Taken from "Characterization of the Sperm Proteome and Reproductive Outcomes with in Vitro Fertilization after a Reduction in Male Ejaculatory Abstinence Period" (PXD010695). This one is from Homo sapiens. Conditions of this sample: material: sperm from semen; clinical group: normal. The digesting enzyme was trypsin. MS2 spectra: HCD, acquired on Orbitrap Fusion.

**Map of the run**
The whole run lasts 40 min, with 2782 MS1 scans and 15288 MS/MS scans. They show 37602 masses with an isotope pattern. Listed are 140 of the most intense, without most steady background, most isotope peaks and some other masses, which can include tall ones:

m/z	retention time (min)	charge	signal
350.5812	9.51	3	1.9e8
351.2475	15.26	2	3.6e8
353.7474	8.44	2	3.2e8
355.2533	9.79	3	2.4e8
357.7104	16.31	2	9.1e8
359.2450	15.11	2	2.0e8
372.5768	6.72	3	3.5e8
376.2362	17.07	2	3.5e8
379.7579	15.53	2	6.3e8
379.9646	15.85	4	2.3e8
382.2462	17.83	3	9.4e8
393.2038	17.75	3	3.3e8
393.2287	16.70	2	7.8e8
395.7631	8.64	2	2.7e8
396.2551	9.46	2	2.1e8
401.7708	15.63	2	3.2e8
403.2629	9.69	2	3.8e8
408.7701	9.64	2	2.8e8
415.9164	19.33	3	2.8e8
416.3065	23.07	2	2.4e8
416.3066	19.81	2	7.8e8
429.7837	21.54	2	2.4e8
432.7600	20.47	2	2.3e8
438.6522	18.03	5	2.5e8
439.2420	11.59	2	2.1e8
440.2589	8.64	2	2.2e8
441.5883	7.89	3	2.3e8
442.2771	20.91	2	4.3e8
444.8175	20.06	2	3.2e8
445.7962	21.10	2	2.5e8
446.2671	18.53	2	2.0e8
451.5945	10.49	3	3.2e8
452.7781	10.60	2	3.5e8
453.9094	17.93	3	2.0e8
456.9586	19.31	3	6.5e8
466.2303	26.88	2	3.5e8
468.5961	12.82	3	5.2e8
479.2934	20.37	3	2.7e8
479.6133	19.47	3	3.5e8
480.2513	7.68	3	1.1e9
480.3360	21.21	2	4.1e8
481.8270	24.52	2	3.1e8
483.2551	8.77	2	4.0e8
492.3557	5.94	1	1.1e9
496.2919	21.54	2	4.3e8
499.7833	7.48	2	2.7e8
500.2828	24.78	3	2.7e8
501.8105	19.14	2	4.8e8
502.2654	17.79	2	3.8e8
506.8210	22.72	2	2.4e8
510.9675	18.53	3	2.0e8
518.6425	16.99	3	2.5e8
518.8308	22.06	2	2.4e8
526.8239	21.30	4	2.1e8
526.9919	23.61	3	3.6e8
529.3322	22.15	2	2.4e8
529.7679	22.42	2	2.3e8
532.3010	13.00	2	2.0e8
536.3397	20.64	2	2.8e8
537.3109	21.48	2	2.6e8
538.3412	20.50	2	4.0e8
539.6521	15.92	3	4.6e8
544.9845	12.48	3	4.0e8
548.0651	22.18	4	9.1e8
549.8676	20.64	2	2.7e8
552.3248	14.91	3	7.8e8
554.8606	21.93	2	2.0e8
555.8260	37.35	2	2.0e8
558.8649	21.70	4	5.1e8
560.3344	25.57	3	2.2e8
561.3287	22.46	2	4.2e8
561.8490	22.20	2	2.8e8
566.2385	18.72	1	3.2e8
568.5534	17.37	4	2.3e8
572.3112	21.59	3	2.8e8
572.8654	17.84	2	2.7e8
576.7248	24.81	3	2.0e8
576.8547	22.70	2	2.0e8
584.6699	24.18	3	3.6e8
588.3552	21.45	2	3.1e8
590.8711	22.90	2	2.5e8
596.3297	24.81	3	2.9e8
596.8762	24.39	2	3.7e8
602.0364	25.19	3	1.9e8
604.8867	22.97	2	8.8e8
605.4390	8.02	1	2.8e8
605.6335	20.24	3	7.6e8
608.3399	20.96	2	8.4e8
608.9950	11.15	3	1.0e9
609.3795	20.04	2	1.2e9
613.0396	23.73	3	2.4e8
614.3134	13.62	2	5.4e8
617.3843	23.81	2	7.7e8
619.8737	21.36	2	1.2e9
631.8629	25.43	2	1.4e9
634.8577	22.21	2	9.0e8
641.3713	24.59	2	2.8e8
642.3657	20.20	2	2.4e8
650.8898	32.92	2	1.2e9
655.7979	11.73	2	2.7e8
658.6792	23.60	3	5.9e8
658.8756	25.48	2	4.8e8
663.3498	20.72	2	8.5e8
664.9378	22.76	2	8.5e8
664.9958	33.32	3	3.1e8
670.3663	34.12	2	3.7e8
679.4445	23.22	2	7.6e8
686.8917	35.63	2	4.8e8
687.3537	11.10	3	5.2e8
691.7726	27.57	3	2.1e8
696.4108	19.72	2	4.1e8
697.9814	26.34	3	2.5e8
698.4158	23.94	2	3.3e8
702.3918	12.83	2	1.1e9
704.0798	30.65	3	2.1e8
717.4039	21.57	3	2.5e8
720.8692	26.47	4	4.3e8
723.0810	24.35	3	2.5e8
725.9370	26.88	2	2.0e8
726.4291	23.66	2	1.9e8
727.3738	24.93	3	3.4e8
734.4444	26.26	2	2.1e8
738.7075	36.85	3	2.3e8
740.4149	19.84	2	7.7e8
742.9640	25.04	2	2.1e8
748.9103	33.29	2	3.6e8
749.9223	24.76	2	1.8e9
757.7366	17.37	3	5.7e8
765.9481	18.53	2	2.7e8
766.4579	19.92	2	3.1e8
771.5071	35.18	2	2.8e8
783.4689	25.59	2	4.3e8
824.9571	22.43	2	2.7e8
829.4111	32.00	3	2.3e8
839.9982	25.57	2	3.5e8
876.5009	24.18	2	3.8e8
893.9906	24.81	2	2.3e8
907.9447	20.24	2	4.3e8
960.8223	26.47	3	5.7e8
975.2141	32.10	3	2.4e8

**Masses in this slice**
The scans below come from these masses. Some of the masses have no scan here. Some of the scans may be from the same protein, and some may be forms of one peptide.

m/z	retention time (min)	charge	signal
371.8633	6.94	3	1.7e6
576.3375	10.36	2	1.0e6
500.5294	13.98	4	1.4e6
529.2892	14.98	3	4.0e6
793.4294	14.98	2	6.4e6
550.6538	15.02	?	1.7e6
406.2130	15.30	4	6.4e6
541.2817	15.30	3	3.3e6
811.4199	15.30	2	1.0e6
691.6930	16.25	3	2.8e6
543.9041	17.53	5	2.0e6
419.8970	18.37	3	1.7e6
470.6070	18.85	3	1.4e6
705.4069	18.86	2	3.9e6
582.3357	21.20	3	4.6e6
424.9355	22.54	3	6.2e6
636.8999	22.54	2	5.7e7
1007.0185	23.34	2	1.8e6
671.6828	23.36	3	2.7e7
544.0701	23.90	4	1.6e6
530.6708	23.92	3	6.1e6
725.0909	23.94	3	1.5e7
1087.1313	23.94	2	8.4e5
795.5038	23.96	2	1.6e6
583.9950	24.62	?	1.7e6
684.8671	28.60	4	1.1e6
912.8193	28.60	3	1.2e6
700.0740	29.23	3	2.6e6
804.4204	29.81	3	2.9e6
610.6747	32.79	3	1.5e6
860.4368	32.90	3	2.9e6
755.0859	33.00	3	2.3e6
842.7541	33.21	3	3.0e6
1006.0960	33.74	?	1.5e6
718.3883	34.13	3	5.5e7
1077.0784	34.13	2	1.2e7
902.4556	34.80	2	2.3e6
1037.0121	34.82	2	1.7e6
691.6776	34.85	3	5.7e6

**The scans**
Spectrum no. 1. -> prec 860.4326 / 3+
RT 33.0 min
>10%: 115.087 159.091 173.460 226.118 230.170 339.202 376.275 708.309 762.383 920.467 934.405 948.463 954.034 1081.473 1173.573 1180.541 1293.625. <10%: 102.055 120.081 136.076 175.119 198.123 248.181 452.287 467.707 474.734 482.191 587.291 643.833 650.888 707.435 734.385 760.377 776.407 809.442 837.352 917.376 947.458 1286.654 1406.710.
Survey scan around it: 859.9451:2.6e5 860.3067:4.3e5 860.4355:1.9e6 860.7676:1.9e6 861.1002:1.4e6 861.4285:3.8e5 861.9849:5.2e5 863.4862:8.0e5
Peak assignments:
- 175.119: y1 +R
- 708.309: y6
- 837.352: y7 +E
- 934.405: y8 +P
- 467.707: y8(2+)
- 1081.473: y9 +F
- 1180.541: y10 +V
- 1293.625: y11 +L
- 1406.710: y12 +I
- 762.383: b6
- 948.463: b7 +W
- 1173.573: b9 +PQ
- 1286.654: b10 +I
- 917.376: y8-NH3
- 734.385: a6
- 920.467: a7
- 198.123: int. PQ-CO
- 226.118: int. PQ
- 339.202: int. PQI
- 452.287: int. PQIL
- 102.055: imm. E
- 120.081: imm. F
- 159.091: imm. W
- 230.170: intact tag
Putative peptide: (tmt)-TTSGGEWPQILVFPEGTC(cam)TNR (very strong, 99%)
From: Lysophosphatidylcholine acyltransferase 2 (LPCAT2, Q7L5N7)

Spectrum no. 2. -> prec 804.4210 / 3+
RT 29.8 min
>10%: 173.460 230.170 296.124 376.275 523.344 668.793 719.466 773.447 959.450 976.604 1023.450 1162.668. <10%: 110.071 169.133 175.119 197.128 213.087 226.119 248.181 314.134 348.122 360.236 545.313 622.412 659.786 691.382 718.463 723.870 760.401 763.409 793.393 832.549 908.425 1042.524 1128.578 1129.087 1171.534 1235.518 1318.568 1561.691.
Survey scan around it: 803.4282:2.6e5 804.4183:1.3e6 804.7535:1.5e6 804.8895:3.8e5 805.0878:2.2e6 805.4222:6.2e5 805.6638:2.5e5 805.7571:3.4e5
Peak assignments:
- 376.275: y1 +K(tmt)
- 523.344: y2 +F
- 622.412: y3 +V
- 719.466: y4 +P
- 360.236: y4(2+)
- 832.549: y5 +I
- 976.604: y7 +GS
- 545.313: b3 +(tmt)-SLD
- 793.393: b5 +TM(ox)
- 908.425: b6 +D
- 1023.450: b7 +D
- 1235.518: b9 +PD
- 959.450: b7-CH4SO
- 1171.534: b9-CH4SO
- 1318.568: b10-H2O
- 1561.691: b13-H2O
- 169.133: int. PV-CO
- 197.128: int. PV
- 213.087: int. DP
- 296.124: int. PDT-H2O
- 314.134: int. PDT
- 230.170: intact tag
Putative peptide: (tmt)-SLDTM(ox)DDPDTVGSIPVFK(tmt) (very strong, 99%)
From: Isoform 3 of ATP-dependent 6-phosphofructokinase, muscle type (PFKM, P08237-3)

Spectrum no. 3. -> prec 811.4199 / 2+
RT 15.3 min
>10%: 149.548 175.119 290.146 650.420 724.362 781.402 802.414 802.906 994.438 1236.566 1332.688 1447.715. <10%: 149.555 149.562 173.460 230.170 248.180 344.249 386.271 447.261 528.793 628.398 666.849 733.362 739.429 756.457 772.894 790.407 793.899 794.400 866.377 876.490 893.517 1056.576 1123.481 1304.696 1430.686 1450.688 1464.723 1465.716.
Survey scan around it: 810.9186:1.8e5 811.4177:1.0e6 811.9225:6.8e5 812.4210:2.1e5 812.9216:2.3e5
Peak assignments:
- 175.119: y1 +R
- 290.146: y2 +D
- 866.377: y6
- 994.438: y7 +Q
- 1123.481: y8 +E
- 1236.566: y9 +I
- 386.271: b1 +(tmt)-R
- 628.398: b3 +IE
- 756.457: b4 +Q
- 893.517: b5 +H
- 447.261: b5(2+)
- 1056.576: b6 +Y
- 528.793: b6(2+)
- 1332.688: b8 +FE
- 666.849: b8(2+)
- 1447.715: b9 +D
- 724.362: b9(2+)
- 739.429: b4-NH3
- 876.490: b5-NH3
- 1430.686: b9-NH3
- 1304.696: a8
- 802.414: p-H2O(2+)
- 802.906: p-NH3(2+)
- 230.170: intact tag
Putative peptide: (tmt)-RIEQHYFEDR (very strong, 99%)
From: Metaxin-2 (MTX2, O75431)

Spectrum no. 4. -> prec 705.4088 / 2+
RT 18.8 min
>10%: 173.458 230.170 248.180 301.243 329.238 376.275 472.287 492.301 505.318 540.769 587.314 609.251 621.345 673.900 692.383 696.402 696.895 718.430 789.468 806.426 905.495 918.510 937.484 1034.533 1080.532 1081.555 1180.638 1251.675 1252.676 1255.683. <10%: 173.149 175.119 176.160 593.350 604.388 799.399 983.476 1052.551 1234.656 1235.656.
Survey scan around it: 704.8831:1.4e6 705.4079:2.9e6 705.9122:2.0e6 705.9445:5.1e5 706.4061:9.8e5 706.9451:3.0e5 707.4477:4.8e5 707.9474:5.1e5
Peak assignments:
- 376.275: y1 +K(tmt)
- 505.318: y2 +E
- 604.388: y3 +V
- 718.430: y4 +N
- 789.468: y5 +A
- 918.510: y6 +E
- 329.238: b1 +(tmt)-V
- 492.301: b2 +Y
- 621.345: b3 +E
- 692.383: b4 +A
- 806.426: b5 +N
- 905.495: b6 +V
- 1034.533: b7 +E
- 301.243: a1
- 593.350: a3
- 696.402: p-H2O(2+)
- 696.895: p-NH3(2+)
- 230.170: intact tag
Putative peptide: (tmt)-VYEANVEK(tmt) (very strong, 99%)
From: Arf-GAP with coiled-coil, ANK repeat and PH domain-containing protein 2 (ACAP2, Q15057)
Another precursor seems to contribute: (tmt)-VPPSPDDLPSR (2+), giving y1 175.119, y4 472.287, y5 587.314, y7 799.399, b7 937.484, y9 983.476, y10 1080.532, b10 1234.656

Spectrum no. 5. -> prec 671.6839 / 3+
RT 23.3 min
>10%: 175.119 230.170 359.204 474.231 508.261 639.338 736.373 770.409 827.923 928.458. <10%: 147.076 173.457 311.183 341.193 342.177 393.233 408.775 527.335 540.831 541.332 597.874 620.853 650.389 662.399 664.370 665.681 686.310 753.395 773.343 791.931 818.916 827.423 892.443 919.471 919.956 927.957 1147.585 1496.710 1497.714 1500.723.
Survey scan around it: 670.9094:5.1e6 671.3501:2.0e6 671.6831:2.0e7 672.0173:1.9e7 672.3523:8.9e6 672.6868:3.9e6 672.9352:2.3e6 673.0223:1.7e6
Peak assignments:
- 175.119: y1 +R
- 359.204: y3 +PS
- 474.231: y4 +D
- 686.310: y6 +PD
- 773.343: y7 +S
- 639.338: y9(2+) +FK(tmt)
- 753.395: y11(2+) +LD
- 393.233: b1 +(tmt)-Y
- 508.261: b2 +D
- 736.373: b4 +LD
- 620.853: b6(2+) +FK(tmt)
- 664.370: b7(2+) +S
- 770.409: b9(2+) +PD
- 827.923: b10(2+) +D
- 341.193: y3-H2O
- 342.177: y3-NH3
- 818.916: b10-H2O(2+)
- 665.681: p-H2O(3+)
- 230.170: intact tag
Putative peptide: (tmt)-YDLDFK(tmt)SPDDPSR (very strong, 99%)
From: Alpha-enolase (ENO1, P06733)

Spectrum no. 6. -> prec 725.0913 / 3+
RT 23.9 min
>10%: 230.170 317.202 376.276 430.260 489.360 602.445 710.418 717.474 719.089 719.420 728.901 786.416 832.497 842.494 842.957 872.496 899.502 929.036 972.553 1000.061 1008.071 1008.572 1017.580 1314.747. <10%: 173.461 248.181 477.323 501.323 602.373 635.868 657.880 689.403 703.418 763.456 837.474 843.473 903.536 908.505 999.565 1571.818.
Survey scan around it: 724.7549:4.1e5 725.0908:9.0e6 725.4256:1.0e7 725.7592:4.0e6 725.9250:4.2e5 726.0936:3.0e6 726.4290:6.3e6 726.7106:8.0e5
Peak assignments:
- 376.276: y1 +K(tmt)
- 489.360: y2 +L
- 602.445: y3 +L
- 717.474: y4 +D
- 832.497: y5 +D
- 903.536: y6 +A
- 1017.580: y7 +N
- 1314.747: y10 +PTV
- 657.880: y10(2+)
- 872.496: y14(2+)
- 929.036: y15(2+) +L
- 317.202: b1 +(tmt)-S
- 501.323: b3 +LA
- 602.373: b4 +T
- 703.418: b5 +T
- 430.260: b6(2+) +R
- 635.868: b10(2+)
- 728.901: b12(2+) +AD
- 1571.818: b13 +D
- 786.416: b13(2+)
- 842.957: b14(2+) +L
- 899.502: b15(2+) +L
- 999.565: y7-H2O
- 842.494: b6-NH3
- 719.089: p-H2O(3+)
- 719.420: p-NH3(3+)
- 230.170: intact tag
Putative peptide: (tmt)-SLATTRPTVNADDLLK(tmt) (very strong, 99%)
From: Vacuolar protein sorting-associated protein 4A (VPS4A, Q9UN37)

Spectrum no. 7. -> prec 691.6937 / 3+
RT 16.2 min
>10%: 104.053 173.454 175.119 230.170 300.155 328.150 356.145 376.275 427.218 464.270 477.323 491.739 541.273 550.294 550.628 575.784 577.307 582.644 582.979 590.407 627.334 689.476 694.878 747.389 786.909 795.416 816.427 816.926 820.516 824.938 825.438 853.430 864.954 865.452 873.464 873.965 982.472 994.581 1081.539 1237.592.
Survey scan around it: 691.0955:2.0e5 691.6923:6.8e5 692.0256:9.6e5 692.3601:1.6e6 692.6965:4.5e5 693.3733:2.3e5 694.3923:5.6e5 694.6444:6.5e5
Peak assignments:
- 175.119: y1 +R
- 694.878: y12(2+)
- 824.938: y14(2+) +PY
- 873.464: y15(2+) +P
- 582.644: y15(3+)
- 328.150: b3 +(ac)-GDL
- 816.427: y14-NH3(2+)
- 864.954: y15-NH3(2+)
- 300.155: a3
- 582.979: y15(3+) iso1
- 816.926: y14-NH3(2+) iso1
- 825.438: y14(2+) iso1
- 865.452: y15-NH3(2+) iso1
- 873.965: y15(2+) iso1
Putative peptide: (ac)-GDLPPYPERPAQQPPGRR (weak, 60%) or something unlisted (weak, 40%)
From: Radial spoke head protein 6 homolog A (RSPH6A, Q9H0K4), if the peptide is right

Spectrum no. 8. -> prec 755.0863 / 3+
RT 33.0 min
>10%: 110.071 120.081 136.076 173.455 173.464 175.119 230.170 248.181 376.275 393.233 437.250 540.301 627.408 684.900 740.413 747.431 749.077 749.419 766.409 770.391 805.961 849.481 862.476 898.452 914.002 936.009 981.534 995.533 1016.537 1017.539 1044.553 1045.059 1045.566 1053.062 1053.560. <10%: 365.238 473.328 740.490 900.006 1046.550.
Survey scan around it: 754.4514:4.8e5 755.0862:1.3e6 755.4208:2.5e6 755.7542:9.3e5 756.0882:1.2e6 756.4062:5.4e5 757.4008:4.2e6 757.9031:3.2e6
Peak assignments:
- 175.119: y1 +R
- 437.250: y3 +YV
- 766.409: y6 +LSE
- 747.431: y11(2+)
- 862.476: y13(2+) +TE
- 936.009: y14(2+) +F
- 393.233: b1 +(tmt)-Y
- 540.301: b2 +F
- 770.391: b4 +TE
- 898.452: b6 +AG
- 684.900: b8(2+) +LK(tmt)
- 749.419: b9(2+) +E
- 805.961: b10(2+) +L
- 849.481: b11(2+) +S
- 914.002: b12(2+) +E
- 995.533: b13(2+) +Y
- 1045.059: b14(2+) +V
- 740.413: b9-H2O(2+)
- 365.238: a1
- 749.077: p-H2O(3+)
- 120.081: imm. F
- 136.076: imm. Y
- 230.170: intact tag
- 1045.566: b14(2+) iso1
Putative peptide: (tmt)-YFTEAGLK(tmt)ELSEYVR (very strong, 99%)
From: eIF5-mimic protein 2 (BZW1, Q7L1Q6)

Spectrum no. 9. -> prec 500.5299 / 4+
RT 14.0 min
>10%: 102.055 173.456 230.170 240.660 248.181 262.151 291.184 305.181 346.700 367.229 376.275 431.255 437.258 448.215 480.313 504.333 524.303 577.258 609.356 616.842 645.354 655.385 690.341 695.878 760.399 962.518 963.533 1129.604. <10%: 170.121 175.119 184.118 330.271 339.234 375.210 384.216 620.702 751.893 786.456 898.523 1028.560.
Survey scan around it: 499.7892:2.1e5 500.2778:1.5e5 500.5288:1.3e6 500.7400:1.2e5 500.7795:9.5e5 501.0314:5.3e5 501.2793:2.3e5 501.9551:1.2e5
Peak assignments:
- 175.119: y1 +R
- 262.151: y2 +S
- 448.215: y4 +AD
- 577.258: y5 +E
- 690.341: y6 +I
- 524.303: y7(2+) +K(tmt)
- 616.842: y9(2+) +GQ
- 645.354: y10(2+) +G
- 695.878: y11(2+) +T
- 760.399: y12(2+) +E
- 367.229: b1 +(tmt)-H
- 184.118: b1(2+)
- 480.313: b2 +L
- 240.660: b2(2+)
- 609.356: b3 +E
- 305.181: b3(2+)
- 384.216: b5(2+) +TG
- 655.385: b8(2+) +GQK(tmt)
- 437.258: b8(3+)
- 751.893: y12-NH3(2+)
- 346.700: b4-H2O(2+)
- 375.210: b5-H2O(2+)
- 339.234: a1
- 102.055: imm. E
- 230.170: intact tag
Putative peptide: (tmt)-HLETGGQK(tmt)IEADSR (very strong, 99%)
From: Golgi-specific brefeldin A-resistance guanine nucleotide exchange factor 1 (GBF1, Q92538)

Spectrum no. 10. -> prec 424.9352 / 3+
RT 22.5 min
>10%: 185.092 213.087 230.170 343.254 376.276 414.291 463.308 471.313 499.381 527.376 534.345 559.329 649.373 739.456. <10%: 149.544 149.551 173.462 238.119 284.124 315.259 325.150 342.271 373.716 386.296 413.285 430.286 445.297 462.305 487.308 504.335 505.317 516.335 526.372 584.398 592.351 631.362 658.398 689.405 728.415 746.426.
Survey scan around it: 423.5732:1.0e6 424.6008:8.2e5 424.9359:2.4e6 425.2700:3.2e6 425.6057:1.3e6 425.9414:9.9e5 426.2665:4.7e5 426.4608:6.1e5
Peak assignments:
- 376.276: y1 +K(tmt)
- 463.308: y2 +S
- 534.345: y3 +A
- 649.373: y4 +D
- 746.426: y5 +P
- 373.716: y5(2+)
- 343.254: b1 +(tmt)-I
- 414.291: b2 +A
- 527.376: b3 +I
- 739.456: b5 +PD
- 445.297: y2-H2O
- 516.335: y3-H2O
- 631.362: y4-H2O
- 728.415: y5-H2O
- 315.259: a1
- 386.296: a2
- 499.381: a3
- 185.092: int. PD-CO
- 213.087: int. PD
- 284.124: int. PDA
- 230.170: intact tag
Putative peptide: (tmt)-IAIPDASK(tmt) (very strong, 99%)
From: Dynactin subunit 3 (DCTN3, O75935)

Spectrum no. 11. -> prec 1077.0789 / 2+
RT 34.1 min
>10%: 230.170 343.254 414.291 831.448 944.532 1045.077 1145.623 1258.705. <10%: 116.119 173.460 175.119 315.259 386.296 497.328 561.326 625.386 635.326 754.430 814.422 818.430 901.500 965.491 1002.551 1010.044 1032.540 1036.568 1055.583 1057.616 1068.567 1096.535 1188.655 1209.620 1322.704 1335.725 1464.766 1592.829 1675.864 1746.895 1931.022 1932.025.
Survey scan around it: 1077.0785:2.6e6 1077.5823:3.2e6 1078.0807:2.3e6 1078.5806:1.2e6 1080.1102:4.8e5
Peak assignments:
- 175.119: y1 +R
- 635.326: y6
- 831.448: y8 +PV
- 944.532: y9 +L
- 1057.616: y10 +I
- 1188.655: y11 +M
- 1335.725: y12 +F
- 1464.766: y13 +E
- 1592.829: y14 +Q
- 343.254: b1 +(tmt)-L
- 414.291: b2 +A
- 561.326: b3 +M(ox)
- 818.430: b5 +QE
- 965.491: b6 +F
- 1096.535: b7 +M
- 1209.620: b8 +I
- 1322.704: b9 +L
- 814.422: y8-NH3
- 1675.864: y15-CH4SO
- 1746.895: y16-CH4SO
- 497.328: b3-CH4SO
- 625.386: b4-CH4SO
- 754.430: b5-CH4SO
- 901.500: b6-CH4SO
- 1032.540: b7-CH4SO
- 1145.623: b8-CH4SO
- 1258.705: b9-CH4SO
- 315.259: a1
- 386.296: a2
- 1045.077: p-CH4SO(2+)
- 1068.567: p-NH3(2+)
- 230.170: intact tag
Putative peptide: (tmt)-LAM(ox)QEFMILPVGAANFR (very strong, 99%)
From: Alpha-enolase (ENO1, P06733)

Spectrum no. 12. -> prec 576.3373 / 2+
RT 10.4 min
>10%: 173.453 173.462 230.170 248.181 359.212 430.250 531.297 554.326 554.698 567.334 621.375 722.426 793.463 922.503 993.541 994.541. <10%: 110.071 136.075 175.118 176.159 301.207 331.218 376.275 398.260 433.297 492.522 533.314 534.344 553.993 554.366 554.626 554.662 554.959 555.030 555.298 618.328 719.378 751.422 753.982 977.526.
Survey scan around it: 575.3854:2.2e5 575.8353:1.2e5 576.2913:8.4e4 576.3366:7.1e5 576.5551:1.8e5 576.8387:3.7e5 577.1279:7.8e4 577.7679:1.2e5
Peak assignments:
- 376.275: y1 +K(tmt)
- 433.297: y2 +G
- 534.344: y3 +T
- 621.375: y4 +S
- 722.426: y5 +T
- 793.463: y6 +A
- 359.212: b1 +(tmt)-E
- 430.250: b2 +A
- 531.297: b3 +T
- 618.328: b4 +S
- 719.378: b5 +T
- 331.218: a1
- 567.334: p-H2O(2+)
- 230.170: intact tag
Putative peptide: (tmt)-EATSTGK(tmt) (very strong, 99%)
From: PAT complex subunit CCDC47 (CCDC47, Q96A33)

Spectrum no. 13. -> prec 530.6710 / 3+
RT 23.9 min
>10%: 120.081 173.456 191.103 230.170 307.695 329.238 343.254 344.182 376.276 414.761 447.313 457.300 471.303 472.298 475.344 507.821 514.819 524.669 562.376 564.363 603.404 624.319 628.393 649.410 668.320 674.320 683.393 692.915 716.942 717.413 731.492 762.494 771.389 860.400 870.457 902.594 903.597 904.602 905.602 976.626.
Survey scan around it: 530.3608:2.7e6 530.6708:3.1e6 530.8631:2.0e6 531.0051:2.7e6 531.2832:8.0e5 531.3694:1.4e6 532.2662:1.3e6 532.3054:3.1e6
Peak assignments:
- 376.276: y1 +K(tmt)
- 475.344: y2 +V
- 562.376: y3 +S
- 649.410: y4 +S
- 762.494: y5 +L
- 976.626: y7 +IT
- 307.695: b3(2+) +(tmt)-RID
- 414.761: b5(2+) +IT
- 471.303: b6(2+) +L
- 514.819: b7(2+) +S
- 524.669: p-H2O(3+)
- 230.170: intact tag
Putative peptide: (tmt)-RIDITLSSVK(tmt) (very strong, 99%)
From: Galectin-3-binding protein (LGALS3BP, Q08380)

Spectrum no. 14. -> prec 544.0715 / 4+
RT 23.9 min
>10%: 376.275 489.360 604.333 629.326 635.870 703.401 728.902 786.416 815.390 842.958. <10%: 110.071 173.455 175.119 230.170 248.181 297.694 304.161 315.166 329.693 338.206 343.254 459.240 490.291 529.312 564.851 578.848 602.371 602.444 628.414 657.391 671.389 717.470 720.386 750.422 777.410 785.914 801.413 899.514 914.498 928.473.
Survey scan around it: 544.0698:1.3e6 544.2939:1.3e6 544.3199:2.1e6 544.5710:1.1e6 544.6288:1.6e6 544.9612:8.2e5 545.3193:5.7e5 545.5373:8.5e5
The same neutral mass as scan 6, at another charge and at about the same time. Shared peaks include scan 6's b10(2+), b12(2+), b13(2+), b14(2+), y1, y2, y3 and y4.
Peak assignments:
- 376.275: y1 +K(tmt)
- 489.360: y2 +L
- 602.444: y3 +L
- 717.470: y4 +D
- 602.371: b4
- 529.312: b8(2+)
- 578.848: b9(2+) +V
- 635.870: b10(2+) +N
- 671.389: b11(2+) +A
- 728.902: b12(2+) +D
- 786.416: b13(2+) +D
- 842.958: b14(2+) +L
- 720.386: b12-NH3(2+)
- 777.410: b13-H2O(2+)
- 315.166: int. TVN
- 230.170: intact tag
Putative peptide: (tmt)-SLATTRPTVNADDLLK(tmt) (very strong, 98%)
From: Vacuolar protein sorting-associated protein 4A (VPS4A, Q9UN37)

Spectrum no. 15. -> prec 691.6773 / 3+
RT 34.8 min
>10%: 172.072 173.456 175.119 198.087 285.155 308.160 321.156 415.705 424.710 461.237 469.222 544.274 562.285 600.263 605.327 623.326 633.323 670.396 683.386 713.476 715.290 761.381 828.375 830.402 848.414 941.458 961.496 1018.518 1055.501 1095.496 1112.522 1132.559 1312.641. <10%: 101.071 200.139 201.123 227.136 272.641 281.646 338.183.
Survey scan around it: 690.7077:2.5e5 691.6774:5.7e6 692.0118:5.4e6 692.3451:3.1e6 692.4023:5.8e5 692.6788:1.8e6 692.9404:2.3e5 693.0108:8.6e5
Peak assignments:
- 175.119: y1 +R
- 338.183: y2 +Y
- 469.222: y3 +M
- 600.263: y4 +M
- 715.290: y5 +D
- 828.375: y6 +L
- 941.458: y7 +L
- 1055.501: y8 +N
- 1112.522: y9 +G
- 1312.641: y11 +SL
- 461.237: b2 +(tmt)-AC(cam)
- 562.285: b3 +T
- 633.323: b4 +A
- 761.381: b5 +Q
- 848.414: b6 +S
- 961.496: b7 +L
- 1018.518: b8 +G
- 1132.559: b9 +N
- 321.156: y2-NH3
- 1095.496: y9-NH3
- 544.274: b3-H2O
- 830.402: b6-H2O
- 605.327: a4
- 172.072: int. GN
- 201.123: int. SL
- 285.155: int. LGN
- 101.071: imm. Q
Putative peptide: (tmt)-AC(cam)TAQSLGNLLDMMYR (very strong, 99%)
From: Deoxyguanosine kinase, mitochondrial (DGUOK, Q16854)

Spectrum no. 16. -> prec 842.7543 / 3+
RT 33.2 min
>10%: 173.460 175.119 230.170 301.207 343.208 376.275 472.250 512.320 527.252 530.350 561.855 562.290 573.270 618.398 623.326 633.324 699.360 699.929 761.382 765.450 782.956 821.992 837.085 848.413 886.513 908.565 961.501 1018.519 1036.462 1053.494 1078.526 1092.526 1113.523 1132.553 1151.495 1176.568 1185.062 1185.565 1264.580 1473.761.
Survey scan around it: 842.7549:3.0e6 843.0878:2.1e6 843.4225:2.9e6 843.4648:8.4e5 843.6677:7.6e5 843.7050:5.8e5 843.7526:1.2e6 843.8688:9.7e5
Relative to scan 15, the neutral mass is about 453.23 Da heavier. Shared peaks include scan 15's b3, b4, b5, b6, b7, b8, b9 and y1. Moved by the same mass: scan 15's y4 to 1053.494 (y8 here).
Peak assignments:
- 175.119: y1 +R
- 343.208: y3 +PA
- 472.250: y4 +E
- 1053.494: y8
- 527.252: y8(2+)
- 1113.523: y19(2+)
- 301.207: b1 +(tmt)-A
- 562.290: b3 +C(cam)T
- 633.324: b4 +A
- 761.382: b5 +Q
- 848.413: b6 +S
- 961.501: b7 +L
- 1018.519: b8 +G
- 1132.553: b9 +N
- 1473.761: b12 +LLD
- 1092.526: b17(2+)
- 1176.568: b19(2+) +PA
- 1036.462: y8-NH3
- 1151.495: y9-NH3
- 1264.580: y10-NH3
- 837.085: p-NH3(3+)
- 230.170: intact tag
Putative peptide: (tmt)-AC(cam)TAQSLGNLLDMMYREPAR (very strong, 99%)
From: Deoxyguanosine kinase, mitochondrial (DGUOK, Q16854)

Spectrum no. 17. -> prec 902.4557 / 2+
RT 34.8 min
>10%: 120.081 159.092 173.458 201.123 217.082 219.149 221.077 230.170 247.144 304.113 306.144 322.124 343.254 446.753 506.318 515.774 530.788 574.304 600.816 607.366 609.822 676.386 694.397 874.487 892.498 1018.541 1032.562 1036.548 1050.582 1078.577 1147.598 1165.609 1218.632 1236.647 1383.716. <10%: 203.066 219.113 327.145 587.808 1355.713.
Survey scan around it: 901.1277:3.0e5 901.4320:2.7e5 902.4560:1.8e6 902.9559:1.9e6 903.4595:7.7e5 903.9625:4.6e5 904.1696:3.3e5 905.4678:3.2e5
Peak assignments:
- 221.077: y2 +DS
- 322.124: y3 +T
- 343.254: b1 +(tmt)-I
- 506.318: b2 +Y
- 607.366: b3 +T
- 694.397: b4 +S
- 892.498: b6 +PT
- 1078.577: b7 +W
- 1165.609: b8 +S
- 1236.647: b9 +A
- 1383.716: b10 +F
- 203.066: y2-H2O
- 304.113: y3-H2O
- 676.386: b4-H2O
- 874.487: b6-H2O
- 1147.598: b8-H2O
- 1218.632: b9-H2O
- 1050.582: a7
- 1355.713: a10
- 201.123: int. VT
- 217.082: int. TD
- 219.113: int. AF
- 219.149: int. FV-CO
- 247.144: int. FV
- 306.144: int. SAF
- 120.081: imm. F
- 159.092: imm. W
- 230.170: intact tag
Putative peptide: (tmt)-IYTSPTWSAFVTDS (very strong, 99%)
From: Galectin-3-binding protein (LGALS3BP, Q08380)

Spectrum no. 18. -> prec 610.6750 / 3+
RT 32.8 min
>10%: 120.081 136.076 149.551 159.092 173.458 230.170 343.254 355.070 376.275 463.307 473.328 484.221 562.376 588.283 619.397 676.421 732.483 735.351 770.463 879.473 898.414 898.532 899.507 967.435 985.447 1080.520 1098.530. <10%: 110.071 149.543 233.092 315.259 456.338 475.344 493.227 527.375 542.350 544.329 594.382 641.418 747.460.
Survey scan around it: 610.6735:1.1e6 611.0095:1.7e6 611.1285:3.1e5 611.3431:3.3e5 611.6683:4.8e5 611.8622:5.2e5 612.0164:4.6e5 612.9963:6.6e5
Peak assignments:
- 376.275: y1 +K(tmt)
- 463.307: y2 +S
- 562.376: y3 +V
- 619.397: y4 +G
- 732.483: y5 +L
- 588.283: b3 +(tmt)-DQD
- 735.351: b4 +F
- 898.414: b5 +Y
- 985.447: b6 +S
- 1098.530: b7 +L
- 967.435: b6-H2O
- 1080.520: b7-H2O
- 120.081: imm. F
- 136.076: imm. Y
- 230.170: intact tag
Putative peptide: (tmt)-DQDFYSLLGVSK(tmt) (very strong, 99%)
From: DnaJ homolog subfamily C member 10 (DNAJC10, Q8IXB1)

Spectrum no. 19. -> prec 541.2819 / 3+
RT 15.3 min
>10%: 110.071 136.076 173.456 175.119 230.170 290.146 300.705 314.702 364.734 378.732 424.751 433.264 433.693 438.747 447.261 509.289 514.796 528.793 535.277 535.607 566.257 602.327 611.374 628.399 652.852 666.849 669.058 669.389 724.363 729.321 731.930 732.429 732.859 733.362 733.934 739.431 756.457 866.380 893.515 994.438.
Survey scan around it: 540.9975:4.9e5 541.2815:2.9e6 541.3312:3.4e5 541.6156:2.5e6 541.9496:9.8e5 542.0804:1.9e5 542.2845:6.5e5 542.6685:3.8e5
Same neutral mass as scan 3, at another charge and at about the same time. Recurring here: that scan's b5(2+), b6(2+), b8(2+), b9(2+), y1, y2, y6 and y7.
Peak assignments:
- 175.119: y1 +R
- 290.146: y2 +D
- 566.257: y4 +FE
- 729.321: y5 +Y
- 866.380: y6 +H
- 433.693: y6(2+)
- 994.438: y7 +Q
- 628.399: b3 +(tmt)-RIE
- 314.702: b3(2+)
- 756.457: b4 +Q
- 378.732: b4(2+)
- 893.515: b5 +H
- 447.261: b5(2+)
- 528.793: b6(2+) +Y
- 602.327: b7(2+) +F
- 666.849: b8(2+) +E
- 724.363: b9(2+) +D
- 611.374: b3-NH3
- 739.431: b4-NH3
- 438.747: b5-NH3(2+)
- 535.277: p-H2O(3+)
- 535.607: p-NH3(3+)
- 110.071: imm. H
- 136.076: imm. Y
- 230.170: intact tag
Putative peptide: (tmt)-RIEQHYFEDR (very strong, 99%)
From: Metaxin-2 (MTX2, O75431)

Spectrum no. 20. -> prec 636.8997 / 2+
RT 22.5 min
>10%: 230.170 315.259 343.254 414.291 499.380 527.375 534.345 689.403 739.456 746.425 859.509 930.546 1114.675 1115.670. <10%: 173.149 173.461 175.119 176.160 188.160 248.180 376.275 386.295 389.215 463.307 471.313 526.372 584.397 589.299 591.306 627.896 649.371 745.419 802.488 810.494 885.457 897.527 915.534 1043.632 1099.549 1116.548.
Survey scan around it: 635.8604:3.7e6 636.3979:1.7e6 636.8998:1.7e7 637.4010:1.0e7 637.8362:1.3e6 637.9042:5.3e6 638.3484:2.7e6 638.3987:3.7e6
The same neutral mass as scan 10, at another charge and at about the same time. Recurring here: that scan's b2, b3, b5, y1, y2, y3, y4 and y5.
Peak assignments:
- 376.275: y1 +K(tmt)
- 463.307: y2 +S
- 534.345: y3 +A
- 649.371: y4 +D
- 746.425: y5 +P
- 859.509: y6 +I
- 930.546: y7 +A
- 343.254: b1 +(tmt)-I
- 414.291: b2 +A
- 527.375: b3 +I
- 739.456: b5 +PD
- 810.494: b6 +A
- 897.527: b7 +S
- 315.259: a1
- 386.295: a2
- 499.380: a3
- 627.896: p-H2O(2+)
- 230.170: intact tag
Putative peptide: (tmt)-IAIPDASK(tmt) (very strong, 99%)
From: Dynactin subunit 3 (DCTN3, O75935)

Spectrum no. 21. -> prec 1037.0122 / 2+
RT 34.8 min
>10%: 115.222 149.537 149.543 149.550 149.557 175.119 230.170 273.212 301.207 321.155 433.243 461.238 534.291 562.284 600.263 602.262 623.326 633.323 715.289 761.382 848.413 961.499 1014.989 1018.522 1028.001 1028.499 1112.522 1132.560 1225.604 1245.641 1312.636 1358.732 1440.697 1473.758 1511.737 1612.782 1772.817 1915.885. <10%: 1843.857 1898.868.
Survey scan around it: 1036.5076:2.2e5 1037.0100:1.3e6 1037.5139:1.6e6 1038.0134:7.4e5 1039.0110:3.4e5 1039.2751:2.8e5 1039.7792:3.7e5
Same neutral mass as scan 15, in a different charge state and at about the same time. The peaks in common include that scan's b7, b8, b9, y1, y4, y5, y9 and y11.
Peak assignments:
- 175.119: y1 +R
- 600.263: y4 +MMY
- 715.289: y5 +D
- 1112.522: y9
- 1225.604: y10 +L
- 1312.636: y11 +S
- 1440.697: y12 +Q
- 1511.737: y13 +A
- 1612.782: y14 +T
- 1772.817: y15 +C(cam)
- 301.207: b1 +(tmt)-A
- 461.238: b2 +C(cam)
- 562.284: b3 +T
- 633.323: b4 +A
- 761.382: b5 +Q
- 848.413: b6 +S
- 961.499: b7 +L
- 1018.522: b8 +G
- 1132.560: b9 +N
- 1245.641: b10 +L
- 1358.732: b11 +L
- 1473.758: b12 +D
- 321.155: y2-NH3
- 273.212: a1
- 433.243: a2
- 534.291: a3
- 1028.001: p-H2O(2+)
- 1028.499: p-NH3(2+)
- 230.170: intact tag
Putative peptide: (tmt)-AC(cam)TAQSLGNLLDMMYR (very strong, 99%)
From: Deoxyguanosine kinase, mitochondrial (DGUOK, Q16854)

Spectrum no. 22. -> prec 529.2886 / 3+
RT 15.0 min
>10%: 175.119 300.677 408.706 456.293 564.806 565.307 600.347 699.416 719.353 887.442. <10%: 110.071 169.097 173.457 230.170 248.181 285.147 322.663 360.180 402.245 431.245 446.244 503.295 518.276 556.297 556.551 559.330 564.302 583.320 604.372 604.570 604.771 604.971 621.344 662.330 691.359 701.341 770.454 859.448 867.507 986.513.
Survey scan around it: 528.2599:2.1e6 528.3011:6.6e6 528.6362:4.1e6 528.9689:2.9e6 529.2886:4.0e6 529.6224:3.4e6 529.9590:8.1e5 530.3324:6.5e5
Peak assignments:
- 175.119: y1 +R
- 402.245: y3 +VQ
- 503.295: y4 +T
- 600.347: y5 +P
- 300.677: y5(2+)
- 699.416: y6 +V
- 770.454: y7 +A
- 867.507: y8 +P
- 431.245: b3 +(tmt)-SGG
- 518.276: b4 +S
- 662.330: b6 +SG
- 719.353: b7 +G
- 887.442: b9 +PA
- 986.513: b10 +V
- 583.320: y5-NH3
- 701.341: b7-H2O
- 691.359: a7
- 859.448: a9
- 169.097: int. PA
- 230.170: intact tag
Putative peptide: (tmt)-SGGSSGGPAVPTVQR (very strong, 99%)
From: Staphylococcal nuclease domain-containing protein 1 (SND1, Q7KZF4)

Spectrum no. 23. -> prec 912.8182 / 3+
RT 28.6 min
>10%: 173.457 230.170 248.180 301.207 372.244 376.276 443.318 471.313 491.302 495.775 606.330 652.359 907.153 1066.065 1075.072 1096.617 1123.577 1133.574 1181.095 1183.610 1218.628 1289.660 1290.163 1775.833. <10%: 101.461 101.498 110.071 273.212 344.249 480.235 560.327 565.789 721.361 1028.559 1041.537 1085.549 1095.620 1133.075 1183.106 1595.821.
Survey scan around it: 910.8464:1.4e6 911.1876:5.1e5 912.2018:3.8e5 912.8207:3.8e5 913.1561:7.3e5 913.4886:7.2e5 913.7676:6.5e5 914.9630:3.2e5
Peak assignments:
- 376.276: y1 +K(tmt)
- 491.302: y2 +D
- 606.330: y3 +N(deam)
- 721.361: y4 +D
- 495.775: y6(2+) +LR
- 652.359: y9(2+) +ALE
- 1595.821: y11 +YE
- 1041.537: y17(2+)
- 1133.574: y19(2+) +PS
- 1183.106: y20(2+) +V
- 1218.628: y21(2+) +A
- 301.207: b1 +(tmt)-A
- 372.244: b2 +A
- 471.313: b3 +V
- 1028.559: b10
- 1066.065: b19(2+)
- 1123.577: b20(2+) +N(deam)
- 1181.095: b21(2+) +D
- 273.212: a1
- 344.249: a2
- 443.318: a3
- 907.153: p-NH3(3+)
- 230.170: intact tag
- 1183.610: y20(2+) iso1
Putative peptide: (tmt)-AAVPSGASTGIYEALELRDN(deam)DK(tmt) (very strong, 99%)
From: Alpha-enolase (ENO1, P06733)

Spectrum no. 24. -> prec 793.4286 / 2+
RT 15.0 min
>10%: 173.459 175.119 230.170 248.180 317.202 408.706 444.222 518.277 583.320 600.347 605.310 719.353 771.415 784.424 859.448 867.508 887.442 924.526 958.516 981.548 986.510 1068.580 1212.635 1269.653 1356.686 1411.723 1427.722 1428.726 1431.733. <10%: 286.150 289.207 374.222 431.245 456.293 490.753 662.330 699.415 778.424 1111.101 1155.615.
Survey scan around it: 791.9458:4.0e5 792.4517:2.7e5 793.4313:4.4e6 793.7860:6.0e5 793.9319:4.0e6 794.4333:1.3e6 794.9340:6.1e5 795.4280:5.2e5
Same neutral mass as scan 22, in a different charge state and at about the same time. Shared peaks include that scan's b6, b7, b9, b10, y1, y5, y6 and y8.
Peak assignments:
- 175.119: y1 +R
- 600.347: y5
- 699.415: y6 +V
- 867.508: y8 +PA
- 924.526: y9 +G
- 981.548: y10 +G
- 1068.580: y11 +S
- 1155.615: y12 +S
- 1212.635: y13 +G
- 1269.653: y14 +G
- 317.202: b1 +(tmt)-S
- 374.222: b2 +G
- 431.245: b3 +G
- 518.277: b4 +S
- 605.310: b5 +S
- 662.330: b6 +G
- 719.353: b7 +G
- 887.442: b9 +PA
- 986.510: b10 +V
- 286.150: y2-NH3
- 583.320: y5-NH3
- 289.207: a1
- 859.448: a9
- 958.516: a10
- 784.424: p-H2O(2+)
- 230.170: intact tag
Putative peptide: (tmt)-SGGSSGGPAVPTVQR (very strong, 99%)
From: Staphylococcal nuclease domain-containing protein 1 (SND1, Q7KZF4)

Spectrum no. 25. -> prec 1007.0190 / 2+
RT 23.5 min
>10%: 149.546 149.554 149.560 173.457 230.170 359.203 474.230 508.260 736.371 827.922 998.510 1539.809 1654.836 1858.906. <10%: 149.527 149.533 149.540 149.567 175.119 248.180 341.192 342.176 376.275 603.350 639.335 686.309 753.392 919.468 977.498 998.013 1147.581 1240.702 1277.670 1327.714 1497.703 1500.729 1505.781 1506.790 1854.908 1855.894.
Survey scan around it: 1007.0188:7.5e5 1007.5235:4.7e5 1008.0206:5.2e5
Same neutral mass as scan 5, at another charge and at about the same time. Recurring here: that scan's b4, b10(2+), y1, y3, y4, y6, y9(2+) and y11(2+).
Peak assignments:
- 175.119: y1 +R
- 359.203: y3 +PS
- 474.230: y4 +D
- 686.309: y6 +PD
- 1277.670: y9 +FK(tmt)S
- 639.335: y9(2+)
- 1505.781: y11 +LD
- 753.392: y11(2+)
- 508.260: b2 +(tmt)-YD
- 736.371: b4 +LD
- 1240.702: b6 +FK(tmt)
- 1539.809: b9 +SPD
- 1654.836: b10 +D
- 827.922: b10(2+)
- 341.192: y3-H2O
- 342.176: y3-NH3
- 998.013: p-H2O(2+)
- 998.510: p-NH3(2+)
- 230.170: intact tag
- 1506.790: y11 iso1
Putative peptide: (tmt)-YDLDFK(tmt)SPDDPSR (very strong, 99%)
From: Alpha-enolase (ENO1, P06733)

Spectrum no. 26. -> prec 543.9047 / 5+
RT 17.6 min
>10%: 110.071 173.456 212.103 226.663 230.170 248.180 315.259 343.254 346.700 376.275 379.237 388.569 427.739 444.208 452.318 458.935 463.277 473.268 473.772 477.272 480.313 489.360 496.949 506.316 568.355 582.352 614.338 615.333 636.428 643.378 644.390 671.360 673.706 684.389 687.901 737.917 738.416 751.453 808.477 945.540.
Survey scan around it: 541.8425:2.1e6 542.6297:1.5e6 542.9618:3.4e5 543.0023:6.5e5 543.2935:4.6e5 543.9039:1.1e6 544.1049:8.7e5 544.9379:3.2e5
Peak assignments:
- 376.275: y1 +K(tmt)
- 489.360: y2 +L
- 636.428: y3 +F
- 751.453: y4 +D
- 808.477: y5 +G
- 945.540: y6 +H
- 473.268: y6(2+)
- 614.338: y9(2+) +PNA
- 671.360: y10(2+) +N
- 343.254: b1 +(tmt)-L
- 480.313: b2 +H
- 346.700: b4(2+) +PD
- 582.352: b6(2+) +K(tmt)N
- 388.569: b6(3+)
- 687.901: b8(2+) +PN
- 458.935: b8(3+)
- 496.949: b9(3+) +N
- 315.259: a1
- 452.318: a2
- 212.103: int. NP
- 684.389: int. PDK(tmt)N
- 110.071: imm. H
- 230.170: intact tag
- 473.772: y6(2+) iso1
Putative peptide: (tmt)-LHPDK(tmt)NPNNPNAHGDFLK(tmt) (very strong, 99%)
From: DnaJ homolog subfamily C member 10 (DNAJC10, Q8IXB1)

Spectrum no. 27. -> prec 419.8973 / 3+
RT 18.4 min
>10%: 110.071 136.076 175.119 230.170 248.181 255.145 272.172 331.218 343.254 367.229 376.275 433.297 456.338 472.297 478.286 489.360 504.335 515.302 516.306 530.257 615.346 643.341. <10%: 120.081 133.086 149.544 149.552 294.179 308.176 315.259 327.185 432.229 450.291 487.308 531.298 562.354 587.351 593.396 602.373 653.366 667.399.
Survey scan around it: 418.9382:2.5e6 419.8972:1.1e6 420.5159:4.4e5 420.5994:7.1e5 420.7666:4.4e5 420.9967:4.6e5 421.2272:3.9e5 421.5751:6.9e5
Peak assignments:
- 175.119: y1 +R
- 272.172: y2 +P
- 530.257: y4 +EE
- 643.341: y5 +I
- 331.218: b1 +(tmt)-T
- 478.286: b2 +F
- 615.346: b3 +H
- 308.176: b3(2+)
- 255.145: y2-NH3
- 450.291: a2
- 587.351: a3
- 110.071: imm. H
- 120.081: imm. F
- 230.170: intact tag
Putative peptide: (tmt)-TFHIEEPR (very strong, 99%)
From: GPI-anchor transamidase component PIGT (PIGT, Q969N2)

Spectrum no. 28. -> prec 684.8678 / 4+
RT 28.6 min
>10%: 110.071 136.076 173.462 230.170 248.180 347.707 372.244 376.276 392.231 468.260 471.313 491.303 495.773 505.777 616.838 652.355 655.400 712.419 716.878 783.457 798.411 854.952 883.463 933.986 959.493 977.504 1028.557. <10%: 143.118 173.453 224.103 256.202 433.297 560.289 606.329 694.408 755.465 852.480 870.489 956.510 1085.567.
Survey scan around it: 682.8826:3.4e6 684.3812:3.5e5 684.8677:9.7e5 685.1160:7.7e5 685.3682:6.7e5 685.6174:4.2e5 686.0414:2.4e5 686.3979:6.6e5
The same neutral mass as scan 23, in a different charge state and at about the same time. Recurring here: that scan's b2, b3, b10, y1, y2, y3, y6(2+) and y9(2+).
Peak assignments:
- 376.276: y1 +K(tmt)
- 491.303: y2 +D
- 606.329: y3 +N(deam)
- 495.773: y6(2+) +LRD
- 616.838: y8(2+) +LE
- 652.355: y9(2+) +A
- 716.878: y10(2+) +E
- 798.411: y11(2+) +Y
- 854.952: y12(2+) +I
- 883.463: y13(2+) +G
- 933.986: y14(2+) +T
- 977.504: y15(2+) +S
- 372.244: b2 +(tmt)-AA
- 471.313: b3 +V
- 655.400: b5 +PS
- 712.419: b6 +G
- 783.457: b7 +A
- 870.489: b8 +S
- 1028.557: b10 +TG
- 694.408: b6-H2O
- 852.480: b8-H2O
- 755.465: a7
- 136.076: imm. Y
- 230.170: intact tag
Putative peptide: (tmt)-AAVPSGASTGIYEALELRDN(deam)DK(tmt) (very strong, 99%)
From: Alpha-enolase (ENO1, P06733)

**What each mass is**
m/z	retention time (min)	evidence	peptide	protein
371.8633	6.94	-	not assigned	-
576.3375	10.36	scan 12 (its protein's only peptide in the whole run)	(tmt)-EATSTGK(tmt)	CCDC47 (rests on one peptide)
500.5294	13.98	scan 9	(tmt)-HLETGGQK(tmt)IEADSR	GBF1
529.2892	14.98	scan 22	(tmt)-SGGSSGGPAVPTVQR	SND1
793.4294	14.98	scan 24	(tmt)-SGGSSGGPAVPTVQR	SND1
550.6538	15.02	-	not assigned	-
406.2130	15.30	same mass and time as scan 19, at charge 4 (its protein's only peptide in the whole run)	(tmt)-RIEQHYFEDR	MTX2 (rests on one peptide)
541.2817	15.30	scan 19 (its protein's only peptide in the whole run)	(tmt)-RIEQHYFEDR	MTX2 (rests on one peptide)
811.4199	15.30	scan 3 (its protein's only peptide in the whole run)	(tmt)-RIEQHYFEDR	MTX2 (rests on one peptide)
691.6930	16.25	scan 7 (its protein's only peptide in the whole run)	(ac)-GDLPPYPERPAQQPPGRR (uncertain)	RSPH6A, if the peptide is right (rests on one peptide)
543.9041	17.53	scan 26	(tmt)-LHPDK(tmt)NPNNPNAHGDFLK(tmt)	DNAJC10
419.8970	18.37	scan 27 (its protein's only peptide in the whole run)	(tmt)-TFHIEEPR	PIGT (rests on one peptide)
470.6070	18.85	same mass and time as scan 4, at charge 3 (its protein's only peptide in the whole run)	(tmt)-VYEANVEK(tmt)	ACAP2 (rests on one peptide)
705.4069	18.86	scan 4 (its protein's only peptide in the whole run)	(tmt)-VYEANVEK(tmt)	ACAP2 (rests on one peptide)
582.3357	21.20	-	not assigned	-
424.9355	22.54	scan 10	(tmt)-IAIPDASK(tmt)	DCTN3
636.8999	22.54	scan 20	(tmt)-IAIPDASK(tmt)	DCTN3
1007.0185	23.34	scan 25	(tmt)-YDLDFK(tmt)SPDDPSR	ENO1
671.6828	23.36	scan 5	(tmt)-YDLDFK(tmt)SPDDPSR	ENO1
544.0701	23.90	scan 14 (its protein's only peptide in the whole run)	(tmt)-SLATTRPTVNADDLLK(tmt)	VPS4A (rests on one peptide)
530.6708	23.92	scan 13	(tmt)-RIDITLSSVK(tmt)	LGALS3BP
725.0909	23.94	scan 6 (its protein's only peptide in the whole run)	(tmt)-SLATTRPTVNADDLLK(tmt)	VPS4A (rests on one peptide)
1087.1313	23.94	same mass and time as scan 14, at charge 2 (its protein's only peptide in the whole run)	(tmt)-SLATTRPTVNADDLLK(tmt)	VPS4A (rests on one peptide)
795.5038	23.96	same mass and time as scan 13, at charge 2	(tmt)-RIDITLSSVK(tmt)	LGALS3BP
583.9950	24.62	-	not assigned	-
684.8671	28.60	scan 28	(tmt)-AAVPSGASTGIYEALELRDN(deam)DK(tmt)	ENO1
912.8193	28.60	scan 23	(tmt)-AAVPSGASTGIYEALELRDN(deam)DK(tmt)	ENO1
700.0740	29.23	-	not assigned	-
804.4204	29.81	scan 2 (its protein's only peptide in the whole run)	(tmt)-SLDTM(ox)DDPDTVGSIPVFK(tmt)	PFKM (rests on one peptide)
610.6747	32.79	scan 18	(tmt)-DQDFYSLLGVSK(tmt)	DNAJC10
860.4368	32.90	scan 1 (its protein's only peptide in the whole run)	(tmt)-TTSGGEWPQILVFPEGTC(cam)TNR	LPCAT2 (rests on one peptide)
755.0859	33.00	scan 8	(tmt)-YFTEAGLK(tmt)ELSEYVR	BZW1
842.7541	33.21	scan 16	(tmt)-AC(cam)TAQSLGNLLDMMYREPAR	DGUOK
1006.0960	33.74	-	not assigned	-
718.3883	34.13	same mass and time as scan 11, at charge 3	(tmt)-LAM(ox)QEFMILPVGAANFR	ENO1
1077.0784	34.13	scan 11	(tmt)-LAM(ox)QEFMILPVGAANFR	ENO1
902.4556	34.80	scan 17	(tmt)-IYTSPTWSAFVTDS	LGALS3BP
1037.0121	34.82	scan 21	(tmt)-AC(cam)TAQSLGNLLDMMYR	DGUOK
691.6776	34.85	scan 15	(tmt)-AC(cam)TAQSLGNLLDMMYR	DGUOK

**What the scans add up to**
- Scans 5, 11, 23, 25 and 28: 3 peptides of Alpha-enolase (ENO1, P06733). These scans cover residues 33-54, 163-179 and 257-269 of its 434 residues.
- Scans 13 and 17: 2 peptides of Galectin-3-binding protein (LGALS3BP, Q08380). These scans cover residues 216-225 and 408-421 of its 585 residues.
- Scans 15, 16 and 21: 2 peptides of Deoxyguanosine kinase, mitochondrial (DGUOK, Q16854). These scans cover residues 86-105 of its 277 residues.
- Scans 18 and 26: 2 peptides of DnaJ homolog subfamily C member 10 (DNAJC10, Q8IXB1). These scans cover residues 33-44 and 62-79 of its 793 residues.